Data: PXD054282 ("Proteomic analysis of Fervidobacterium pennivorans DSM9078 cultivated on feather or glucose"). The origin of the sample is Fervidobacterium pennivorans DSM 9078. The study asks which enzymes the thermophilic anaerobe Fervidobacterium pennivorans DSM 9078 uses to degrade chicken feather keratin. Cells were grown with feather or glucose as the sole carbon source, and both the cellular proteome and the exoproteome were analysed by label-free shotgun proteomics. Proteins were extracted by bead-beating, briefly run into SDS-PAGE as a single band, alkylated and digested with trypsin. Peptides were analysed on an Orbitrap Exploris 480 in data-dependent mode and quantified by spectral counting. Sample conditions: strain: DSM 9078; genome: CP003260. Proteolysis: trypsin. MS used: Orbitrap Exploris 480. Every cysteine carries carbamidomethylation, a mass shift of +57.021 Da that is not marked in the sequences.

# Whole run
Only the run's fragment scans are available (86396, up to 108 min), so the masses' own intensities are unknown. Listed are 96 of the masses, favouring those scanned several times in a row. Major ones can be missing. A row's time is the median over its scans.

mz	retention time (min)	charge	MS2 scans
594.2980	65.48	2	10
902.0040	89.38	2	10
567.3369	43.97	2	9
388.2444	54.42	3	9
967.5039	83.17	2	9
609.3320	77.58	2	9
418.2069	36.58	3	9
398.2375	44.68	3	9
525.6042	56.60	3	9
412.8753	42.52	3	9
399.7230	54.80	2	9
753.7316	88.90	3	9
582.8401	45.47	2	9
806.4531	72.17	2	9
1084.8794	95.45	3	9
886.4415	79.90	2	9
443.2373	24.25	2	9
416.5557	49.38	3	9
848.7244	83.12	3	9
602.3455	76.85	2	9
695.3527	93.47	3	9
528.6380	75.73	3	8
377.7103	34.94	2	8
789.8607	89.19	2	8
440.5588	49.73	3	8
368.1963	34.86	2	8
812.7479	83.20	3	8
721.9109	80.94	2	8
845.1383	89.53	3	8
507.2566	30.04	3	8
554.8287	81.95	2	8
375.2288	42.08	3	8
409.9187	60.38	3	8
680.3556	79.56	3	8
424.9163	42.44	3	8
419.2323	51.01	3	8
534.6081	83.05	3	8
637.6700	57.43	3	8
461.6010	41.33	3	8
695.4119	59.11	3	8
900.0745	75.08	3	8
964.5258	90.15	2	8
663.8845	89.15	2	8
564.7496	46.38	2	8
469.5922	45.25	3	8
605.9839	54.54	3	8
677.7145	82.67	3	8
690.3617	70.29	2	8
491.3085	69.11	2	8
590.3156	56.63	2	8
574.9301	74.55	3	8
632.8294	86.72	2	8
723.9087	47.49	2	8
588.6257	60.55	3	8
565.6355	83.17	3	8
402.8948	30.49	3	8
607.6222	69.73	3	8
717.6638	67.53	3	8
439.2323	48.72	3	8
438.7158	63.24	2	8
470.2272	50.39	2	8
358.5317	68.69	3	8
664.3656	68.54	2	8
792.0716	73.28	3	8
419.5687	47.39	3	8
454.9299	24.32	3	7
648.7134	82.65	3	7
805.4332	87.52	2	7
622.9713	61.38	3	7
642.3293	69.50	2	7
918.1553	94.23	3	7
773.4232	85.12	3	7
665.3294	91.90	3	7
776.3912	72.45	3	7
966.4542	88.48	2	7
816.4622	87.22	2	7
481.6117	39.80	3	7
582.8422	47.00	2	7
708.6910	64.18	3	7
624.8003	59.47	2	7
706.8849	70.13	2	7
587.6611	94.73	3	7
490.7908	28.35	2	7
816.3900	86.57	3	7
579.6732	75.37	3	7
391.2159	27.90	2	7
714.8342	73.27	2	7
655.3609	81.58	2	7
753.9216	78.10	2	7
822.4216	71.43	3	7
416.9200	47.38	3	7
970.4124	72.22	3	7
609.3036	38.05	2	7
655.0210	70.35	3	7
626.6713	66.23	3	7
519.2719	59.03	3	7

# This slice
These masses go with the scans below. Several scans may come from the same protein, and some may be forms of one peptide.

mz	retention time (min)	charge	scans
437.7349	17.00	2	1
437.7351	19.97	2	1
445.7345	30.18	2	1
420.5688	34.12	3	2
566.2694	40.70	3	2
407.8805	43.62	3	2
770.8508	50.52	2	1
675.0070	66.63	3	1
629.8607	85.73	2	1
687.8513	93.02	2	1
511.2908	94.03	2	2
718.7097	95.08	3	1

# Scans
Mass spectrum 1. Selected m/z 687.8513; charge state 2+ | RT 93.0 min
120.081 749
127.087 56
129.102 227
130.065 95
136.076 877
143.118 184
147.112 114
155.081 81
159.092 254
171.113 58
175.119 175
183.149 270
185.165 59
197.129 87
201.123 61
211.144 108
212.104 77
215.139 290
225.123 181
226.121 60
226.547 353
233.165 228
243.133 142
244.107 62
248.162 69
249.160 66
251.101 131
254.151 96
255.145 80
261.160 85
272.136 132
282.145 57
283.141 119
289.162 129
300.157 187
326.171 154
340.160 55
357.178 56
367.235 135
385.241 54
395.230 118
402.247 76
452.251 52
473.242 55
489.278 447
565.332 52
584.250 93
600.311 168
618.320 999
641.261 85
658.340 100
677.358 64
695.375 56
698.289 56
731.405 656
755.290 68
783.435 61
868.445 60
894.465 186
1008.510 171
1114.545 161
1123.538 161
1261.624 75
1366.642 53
Peaks accounted for:
| m/z | ion |
|---|---|
| 147.112 | y1 +K |
| 248.162 | y2 +T |
| 395.230 | y3 +F |
| 565.332 | y5 +GL |
| 783.435 | y7 +FA |
| 1114.545 | y10 +SDE |
| 1261.624 | y11 +F |
| 261.160 | b2 +IF |
| 129.102 | y1-H2O |
| 894.465 | y8-H2O |
| 233.165 | a2 |
| 120.081 | imm(F) |
Peptide call: IFSDEFAGLFTK, probability 0.99

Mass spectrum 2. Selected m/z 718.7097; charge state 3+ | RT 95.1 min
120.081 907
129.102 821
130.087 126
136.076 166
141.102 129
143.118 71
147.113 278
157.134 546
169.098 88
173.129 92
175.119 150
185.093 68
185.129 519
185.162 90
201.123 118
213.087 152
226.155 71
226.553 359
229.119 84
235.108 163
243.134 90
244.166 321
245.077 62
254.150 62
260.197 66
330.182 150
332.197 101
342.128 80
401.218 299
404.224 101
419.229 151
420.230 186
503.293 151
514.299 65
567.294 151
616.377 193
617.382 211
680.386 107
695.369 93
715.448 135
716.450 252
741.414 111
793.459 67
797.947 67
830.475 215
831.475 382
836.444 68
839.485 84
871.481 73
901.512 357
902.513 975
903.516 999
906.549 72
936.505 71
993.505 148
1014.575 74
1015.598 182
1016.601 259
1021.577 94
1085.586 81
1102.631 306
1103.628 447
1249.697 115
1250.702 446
Peaks accounted for:
| m/z | ion |
|---|---|
| 147.113 | y1 +K |
| 260.197 | y2 +I |
| 420.230 | y3 +C |
| 567.294 | y4 +F |
| 680.386 | y5 +I |
| 793.459 | y6 +L |
| 906.549 | y7 +L |
| 1021.577 | y8 +D |
| 1250.702 | y10 +TK |
| 741.414 | y13^2+ +SGS |
| 797.947 | y14^2+ +L |
| 871.481 | y15^2+ +F |
| 993.505 | y17^2+ +DE |
| 169.098 | b2 +AP |
| 129.102 | y1-H2O |
| 130.087 | y1-NH3 |
| 141.102 | a2 |
| 342.128 | int(PDE) |
| 120.081 | imm(F) |
Peptide call: APDEFLSGSTKDLLIFCIK, probability 0.99

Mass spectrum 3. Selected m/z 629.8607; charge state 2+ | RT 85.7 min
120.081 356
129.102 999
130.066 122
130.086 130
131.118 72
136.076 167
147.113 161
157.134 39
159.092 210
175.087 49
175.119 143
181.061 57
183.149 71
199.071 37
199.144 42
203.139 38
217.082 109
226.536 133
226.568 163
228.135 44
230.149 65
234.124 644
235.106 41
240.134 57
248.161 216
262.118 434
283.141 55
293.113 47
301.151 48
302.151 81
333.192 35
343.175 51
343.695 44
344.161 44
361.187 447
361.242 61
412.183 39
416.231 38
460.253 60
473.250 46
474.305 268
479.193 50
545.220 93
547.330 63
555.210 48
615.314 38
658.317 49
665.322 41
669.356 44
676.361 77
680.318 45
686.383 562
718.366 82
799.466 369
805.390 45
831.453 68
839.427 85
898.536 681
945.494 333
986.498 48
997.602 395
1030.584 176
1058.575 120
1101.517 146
Peaks accounted for:
| m/z | ion |
|---|---|
| 175.119 | y1 +R |
| 474.305 | y4 +LSV |
| 686.383 | y6 +PD |
| 343.695 | y6^2+ |
| 799.466 | y7 +L |
| 898.536 | y8 +V |
| 997.602 | y9 +V |
| 262.118 | b2 +NF |
| 361.187 | b3 +V |
| 460.253 | b4 +V |
| 669.356 | y6-NH3 |
| 343.175 | b3-H2O |
| 344.161 | b3-NH3 |
| 234.124 | a2 |
| 333.192 | a3 |
| 199.144 | int(VV) |
| 120.081 | imm(F) |
Peptide call: NFVVLPDLSVR, probability 0.99
Another precursor seems to contribute: DEKGDLKDFYEWITK [z=3] - y1 147.113, y2 248.161, y3 361.242, b5 545.220, y5 676.361, y6 839.427, y7 986.498

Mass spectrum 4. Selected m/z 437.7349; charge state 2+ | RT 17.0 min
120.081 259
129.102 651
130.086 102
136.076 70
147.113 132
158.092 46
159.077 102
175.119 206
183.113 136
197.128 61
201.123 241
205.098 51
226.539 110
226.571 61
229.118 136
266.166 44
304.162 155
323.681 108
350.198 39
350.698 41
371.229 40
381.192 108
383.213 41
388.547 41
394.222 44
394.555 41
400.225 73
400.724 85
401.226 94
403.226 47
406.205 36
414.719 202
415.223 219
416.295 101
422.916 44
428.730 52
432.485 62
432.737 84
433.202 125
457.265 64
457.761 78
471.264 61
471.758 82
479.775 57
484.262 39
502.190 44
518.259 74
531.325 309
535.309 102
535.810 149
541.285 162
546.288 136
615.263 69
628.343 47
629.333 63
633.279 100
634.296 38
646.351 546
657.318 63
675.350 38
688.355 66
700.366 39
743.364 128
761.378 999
Peaks accounted for:
| m/z | ion |
|---|---|
| 147.113 | y1 +K |
| 416.295 | y3 +RL |
| 531.325 | y4 +D |
| 266.166 | y4^2+ |
| 646.351 | y5 +D |
| 323.681 | y5^2+ |
| 761.378 | y6 +D |
| 381.192 | y6^2+ |
| 229.118 | b2 +LD |
| 129.102 | y1-H2O |
| 130.086 | y1-NH3 |
| 628.343 | y5-H2O |
| 629.333 | y5-NH3 |
| 743.364 | y6-H2O |
| 201.123 | a2 |
| 428.730 | parent-H2O^2+ |
| 502.190 | int(DDDR) |
Peptide call: LDDDRLK, probability 0.99

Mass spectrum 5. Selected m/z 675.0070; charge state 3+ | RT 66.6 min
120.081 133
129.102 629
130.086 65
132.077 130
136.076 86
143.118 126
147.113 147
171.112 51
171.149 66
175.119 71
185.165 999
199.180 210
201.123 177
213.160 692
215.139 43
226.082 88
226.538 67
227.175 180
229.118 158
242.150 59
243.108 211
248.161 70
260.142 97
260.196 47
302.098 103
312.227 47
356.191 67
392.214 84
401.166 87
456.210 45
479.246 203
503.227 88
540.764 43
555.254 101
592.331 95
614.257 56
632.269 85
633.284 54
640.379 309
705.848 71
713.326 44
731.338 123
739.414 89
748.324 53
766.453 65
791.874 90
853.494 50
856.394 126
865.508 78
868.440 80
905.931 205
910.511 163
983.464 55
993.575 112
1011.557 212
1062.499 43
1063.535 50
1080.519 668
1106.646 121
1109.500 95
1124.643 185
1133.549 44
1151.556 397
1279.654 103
Peaks accounted for:
| m/z | ion |
|---|---|
| 147.113 | y1 +K |
| 248.161 | y2 +T |
| 392.214 | y4 +GS |
| 479.246 | y5 +S |
| 592.331 | y6 +L |
| 868.440 | y8 +EF |
| 983.464 | y9 +D |
| 1080.519 | y10 +P |
| 540.764 | y10^2+ |
| 1151.556 | y11 +A |
| 1279.654 | y12 +K |
| 705.848 | y13^2+ +M |
| 791.874 | y15^2+ +GD |
| 856.394 | y16^2+ +E |
| 905.931 | y17^2+ +V |
| 213.160 | b2 +LV |
| 312.227 | b3 +V |
| 129.102 | y1-H2O |
| 130.086 | y1-NH3 |
| 1133.549 | y11-H2O |
| 185.165 | a2 |
| 201.123 | int(LS) |
| 229.118 | int(VE) |
| 260.142 | int(MK) |
| 302.098 | int(EGD) |
| 401.166 | int(VEGD) |
| 120.081 | imm(F) |
Peptide call: LVVEGDMKAPDEFLSGSTK, probability 0.99

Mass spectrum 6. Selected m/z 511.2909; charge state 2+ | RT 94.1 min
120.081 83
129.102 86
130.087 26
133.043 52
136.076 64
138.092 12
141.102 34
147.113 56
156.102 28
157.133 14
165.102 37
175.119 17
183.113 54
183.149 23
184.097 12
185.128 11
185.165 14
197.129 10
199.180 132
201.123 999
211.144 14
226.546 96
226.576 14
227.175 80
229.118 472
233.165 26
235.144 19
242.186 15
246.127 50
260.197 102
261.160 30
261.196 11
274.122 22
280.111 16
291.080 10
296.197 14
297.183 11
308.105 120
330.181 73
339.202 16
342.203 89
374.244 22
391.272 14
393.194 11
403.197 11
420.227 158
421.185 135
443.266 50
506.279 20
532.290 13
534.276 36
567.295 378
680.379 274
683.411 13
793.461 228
Compared with scan 2, this peptide measures about 1132.54 Da lighter. Recurring here: scan 2's y1, y2, y3, y4, y5 and y6.
Peaks accounted for:
| m/z | ion |
|---|---|
| 147.113 | y1 +K |
| 260.197 | y2 +I |
| 420.227 | y3 +C |
| 567.295 | y4 +F |
| 680.379 | y5 +I |
| 793.461 | y6 +L |
| 229.118 | b2 +DL |
| 342.203 | b3 +L |
| 129.102 | y1-H2O |
| 130.087 | y1-NH3 |
| 242.186 | y2-H2O |
| 403.197 | y3-NH3 |
| 201.123 | a2 |
| 199.180 | int(LL-CO) |
| 227.175 | int(LL) |
| 233.165 | int(IF-CO) |
| 246.127 | int(CI-CO) |
| 261.160 | int(IF) |
| 274.122 | int(CI) |
| 280.111 | int(FC-CO) |
| 308.105 | int(FC) |
| 374.244 | int(LIF) |
| 534.276 | int(LIFC) |
| 120.081 | imm(F) |
| 133.043 | imm(C(cam)) |
Peptide call: DLLIFCIK, probability 0.99

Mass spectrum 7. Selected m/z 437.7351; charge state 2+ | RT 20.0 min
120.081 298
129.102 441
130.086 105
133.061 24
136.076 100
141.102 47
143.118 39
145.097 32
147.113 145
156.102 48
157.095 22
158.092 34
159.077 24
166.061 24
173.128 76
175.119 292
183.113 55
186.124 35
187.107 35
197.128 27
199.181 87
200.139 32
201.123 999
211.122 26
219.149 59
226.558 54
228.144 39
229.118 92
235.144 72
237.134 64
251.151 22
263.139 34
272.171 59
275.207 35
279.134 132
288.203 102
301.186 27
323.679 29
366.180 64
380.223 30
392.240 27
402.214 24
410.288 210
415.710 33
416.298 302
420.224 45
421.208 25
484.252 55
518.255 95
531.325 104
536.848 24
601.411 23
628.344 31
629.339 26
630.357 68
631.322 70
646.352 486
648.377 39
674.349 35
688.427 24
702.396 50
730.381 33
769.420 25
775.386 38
The same precursor as scan 4, but 3 min later. Recurring here: scan 4's b2, y1, y3, y4, y5 and y5^2+.
Peaks accounted for:
| m/z | ion |
|---|---|
| 147.113 | y1 +K |
| 416.298 | y3 +RL |
| 531.325 | y4 +D |
| 646.352 | y5 +D |
| 323.679 | y5^2+ |
| 229.118 | b2 +LD |
| 129.102 | y1-H2O |
| 130.086 | y1-NH3 |
| 628.344 | y5-H2O |
| 201.123 | a2 |
Peptide call: LDDDRLK, probability 0.80

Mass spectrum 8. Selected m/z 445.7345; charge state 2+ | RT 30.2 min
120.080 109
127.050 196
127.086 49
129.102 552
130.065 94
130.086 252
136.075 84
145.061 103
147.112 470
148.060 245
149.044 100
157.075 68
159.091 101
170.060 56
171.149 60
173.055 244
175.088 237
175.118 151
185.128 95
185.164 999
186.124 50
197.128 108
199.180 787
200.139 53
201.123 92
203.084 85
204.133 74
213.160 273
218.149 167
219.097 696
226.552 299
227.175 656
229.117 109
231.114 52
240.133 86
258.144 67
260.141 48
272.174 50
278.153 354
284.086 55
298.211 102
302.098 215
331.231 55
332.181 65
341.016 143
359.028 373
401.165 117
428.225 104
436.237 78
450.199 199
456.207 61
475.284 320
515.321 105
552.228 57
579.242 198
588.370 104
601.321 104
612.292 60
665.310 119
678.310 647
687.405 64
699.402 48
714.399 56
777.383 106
Peaks accounted for:
| m/z | ion |
|---|---|
| 147.112 | y1 +K |
| 278.153 | y2 +M |
| 450.199 | y4 +GD |
| 579.242 | y5 +E |
| 678.310 | y6 +V |
| 777.383 | y7 +V |
| 213.160 | b2 +LV |
| 129.102 | y1-H2O |
| 130.086 | y1-NH3 |
| 260.141 | y2-H2O |
| 185.164 | a2 |
| 284.086 | int(EGD-H2O) |
| 302.098 | int(EGD) |
| 401.165 | int(VEGD) |
Peptide call: LVVEGDMK, probability 0.99

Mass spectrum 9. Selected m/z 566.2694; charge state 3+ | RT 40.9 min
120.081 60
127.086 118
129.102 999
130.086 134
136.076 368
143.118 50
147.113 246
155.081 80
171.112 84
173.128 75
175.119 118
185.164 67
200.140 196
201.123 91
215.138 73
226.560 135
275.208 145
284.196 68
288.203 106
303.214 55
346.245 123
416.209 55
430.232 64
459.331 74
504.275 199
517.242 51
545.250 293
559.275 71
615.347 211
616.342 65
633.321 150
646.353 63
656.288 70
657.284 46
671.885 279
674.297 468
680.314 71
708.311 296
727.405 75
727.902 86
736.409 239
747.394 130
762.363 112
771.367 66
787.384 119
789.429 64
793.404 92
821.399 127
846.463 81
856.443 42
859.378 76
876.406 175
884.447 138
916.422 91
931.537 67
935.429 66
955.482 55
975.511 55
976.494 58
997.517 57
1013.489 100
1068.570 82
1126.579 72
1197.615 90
Peaks accounted for:
| m/z | ion |
|---|---|
| 175.119 | y1 +R |
| 288.203 | y2 +L |
| 504.275 | y4 +SE |
| 633.321 | y5 +E |
| 762.363 | y6 +E |
| 876.406 | y7 +N |
| 416.209 | b3 +RVC |
| 545.250 | b4 +E |
| 708.311 | b5 +Y |
| 821.399 | b6 +L |
| 859.378 | y7-NH3 |
| 120.081 | b2-NH3^2+ |
| 680.314 | a5 |
| 793.404 | a6 |
| 136.076 | imm(Y) |
Peptide call: RVCEYLNEESELR, probability 0.99

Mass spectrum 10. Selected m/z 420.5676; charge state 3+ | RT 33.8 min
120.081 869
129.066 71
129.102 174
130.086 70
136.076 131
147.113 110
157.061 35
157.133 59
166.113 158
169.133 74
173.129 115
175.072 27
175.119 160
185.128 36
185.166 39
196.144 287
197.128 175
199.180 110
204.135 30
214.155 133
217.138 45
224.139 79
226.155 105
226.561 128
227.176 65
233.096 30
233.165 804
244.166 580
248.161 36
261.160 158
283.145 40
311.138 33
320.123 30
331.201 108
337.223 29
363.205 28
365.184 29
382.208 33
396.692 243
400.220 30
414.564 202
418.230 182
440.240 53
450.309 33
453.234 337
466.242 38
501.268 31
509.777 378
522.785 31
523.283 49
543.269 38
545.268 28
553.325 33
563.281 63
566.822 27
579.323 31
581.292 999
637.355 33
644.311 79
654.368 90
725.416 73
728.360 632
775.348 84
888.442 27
Peaks accounted for:
| m/z | ion |
|---|---|
| 175.119 | y1 +R |
| 166.113 | y2^2+ +R |
| 396.692 | y6^2+ |
| 453.234 | y7^2+ +L |
| 509.777 | y8^2+ +I |
| 644.311 | y5-NH3 |
| 775.348 | y6-NH3 |
| 888.442 | y7-NH3 |
| 501.268 | y8-NH3^2+ |
| 224.139 | b2-H2O |
| 337.223 | b3-H2O |
| 450.309 | b4-H2O |
| 214.155 | a2 |
| 414.564 | parent-H2O^3+ |
Peptide call: QIILMTNDRR, probability 0.99

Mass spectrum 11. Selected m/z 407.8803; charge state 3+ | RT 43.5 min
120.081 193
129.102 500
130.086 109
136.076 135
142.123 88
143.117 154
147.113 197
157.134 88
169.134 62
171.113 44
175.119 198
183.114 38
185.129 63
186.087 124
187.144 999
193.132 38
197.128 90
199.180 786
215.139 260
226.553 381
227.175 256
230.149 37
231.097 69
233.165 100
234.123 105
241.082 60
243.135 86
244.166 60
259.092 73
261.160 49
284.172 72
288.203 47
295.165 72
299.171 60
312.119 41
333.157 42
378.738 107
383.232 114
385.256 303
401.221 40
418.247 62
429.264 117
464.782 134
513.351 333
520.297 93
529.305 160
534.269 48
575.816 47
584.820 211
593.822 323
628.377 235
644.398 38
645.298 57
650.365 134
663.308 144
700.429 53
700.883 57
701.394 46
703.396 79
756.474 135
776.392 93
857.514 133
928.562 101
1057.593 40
Peaks accounted for:
| m/z | ion |
|---|---|
| 147.113 | y1 +K |
| 284.172 | y2 +H |
| 534.269 | y4 +SY |
| 663.308 | y5 +E |
| 776.392 | y6 +I |
| 185.129 | b2 +LA |
| 299.171 | b3 +N |
| 129.102 | y1-H2O |
| 130.086 | y1-NH3 |
| 645.298 | y5-H2O |
| 157.134 | a2 |
| 120.081 | imm(F) |
| 136.076 | imm(Y) |
Peptide call: LANFIESYHK, probability 0.90

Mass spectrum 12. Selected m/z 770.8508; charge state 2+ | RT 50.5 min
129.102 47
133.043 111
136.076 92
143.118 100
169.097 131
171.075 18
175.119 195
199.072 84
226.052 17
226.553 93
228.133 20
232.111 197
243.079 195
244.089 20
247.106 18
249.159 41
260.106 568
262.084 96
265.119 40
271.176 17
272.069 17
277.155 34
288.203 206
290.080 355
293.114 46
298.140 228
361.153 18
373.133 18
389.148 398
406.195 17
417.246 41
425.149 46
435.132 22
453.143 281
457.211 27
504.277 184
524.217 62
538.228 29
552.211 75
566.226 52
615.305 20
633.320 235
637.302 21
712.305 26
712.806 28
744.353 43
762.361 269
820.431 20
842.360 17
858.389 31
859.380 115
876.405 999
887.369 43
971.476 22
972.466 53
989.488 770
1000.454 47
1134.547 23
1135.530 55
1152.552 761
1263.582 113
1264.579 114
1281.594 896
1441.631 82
Against scan 9, this peptide measures about 156.10 Da lighter. Recurring here: that scan's y1, y2, y4, y5, y6 and y7. Moved by the same mass: scan 9's b3 to 260.106 (b2 here), b4 to 389.148 (b3 here), b5 to 552.211 (b4 here).
Peaks accounted for:
| m/z | ion |
|---|---|
| 175.119 | y1 +R |
| 288.203 | y2 +L |
| 417.246 | y3 +E |
| 504.277 | y4 +S |
| 633.320 | y5 +E |
| 762.361 | y6 +E |
| 876.405 | y7 +N |
| 989.488 | y8 +L |
| 1152.552 | y9 +Y |
| 1281.594 | y10 +E |
| 1441.631 | y11 +C |
| 260.106 | b2 +VC |
| 389.148 | b3 +E |
| 552.211 | b4 +Y |
| 271.176 | y2-NH3 |
| 615.305 | y5-H2O |
| 744.353 | y6-H2O |
| 858.389 | y7-H2O |
| 859.380 | y7-NH3 |
| 971.476 | y8-H2O |
| 972.466 | y8-NH3 |
| 1134.547 | y9-H2O |
| 1135.530 | y9-NH3 |
| 1263.582 | y10-H2O |
| 1264.579 | y10-NH3 |
| 712.305 | y11-H2O^2+ |
| 712.806 | y11-NH3^2+ |
| 232.111 | a2 |
| 361.153 | a3 |
| 524.217 | a4 |
| 228.133 | int(LN) |
| 249.159 | int(YL-CO) |
| 262.084 | int(CE-CO) |
| 265.119 | int(EY-CO) |
| 272.069 | int(CE-H2O) |
| 277.155 | int(YL) |
| 290.080 | int(CE) |
| 293.114 | int(EY) |
| 373.133 | int(NEE) |
| 406.195 | int(EYL) |
| 435.132 | int(CEY-H2O) |
| 453.143 | int(CEY) |
| 566.226 | int(CEYL) |
| 133.043 | imm(C(cam)) |
| 136.076 | imm(Y) |
Peptide call: VCEYLNEESELR, probability 0.99

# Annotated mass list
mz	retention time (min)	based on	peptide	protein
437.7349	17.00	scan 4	LDDDRLK	Rad50/SbcC-type AAA domain-containing protein (H9UCA7)
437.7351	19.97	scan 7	LDDDRLK (uncertain)	Rad50/SbcC-type AAA domain-containing protein (H9UCA7), if the peptide is right
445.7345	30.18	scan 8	LVVEGDMK	Rad50/SbcC-type AAA domain-containing protein (H9UCA7)
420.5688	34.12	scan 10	QIILMTNDRR	Rad50/SbcC-type AAA domain-containing protein (H9UCA7)
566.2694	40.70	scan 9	RVCEYLNEESELR	Rad50/SbcC-type AAA domain-containing protein (H9UCA7)
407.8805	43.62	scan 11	LANFIESYHK	Rad50/SbcC-type AAA domain-containing protein (H9UCA7)
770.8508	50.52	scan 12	VCEYLNEESELR	Rad50/SbcC-type AAA domain-containing protein (H9UCA7)
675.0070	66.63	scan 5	LVVEGDMKAPDEFLSGSTK	Rad50/SbcC-type AAA domain-containing protein (H9UCA7)
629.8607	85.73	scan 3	NFVVLPDLSVR	Rad50/SbcC-type AAA domain-containing protein (H9UCA7)
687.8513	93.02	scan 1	IFSDEFAGLFTK	Rad50/SbcC-type AAA domain-containing protein (H9UCA7)
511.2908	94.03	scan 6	DLLIFCIK	Rad50/SbcC-type AAA domain-containing protein (H9UCA7)
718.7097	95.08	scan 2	APDEFLSGSTKDLLIFCIK	Rad50/SbcC-type AAA domain-containing protein (H9UCA7)

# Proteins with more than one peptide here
- Scans 1, 2, 3, 4, 5, 6, 8, 9, 10, 11 and 12: 11 peptides of Rad50/SbcC-type AAA domain-containing protein (Ferpe_1043, H9UCA7). These scans cover residues 686-707, 714-751 and 774-803 of its 819 residues. Scan 7 may belong here too.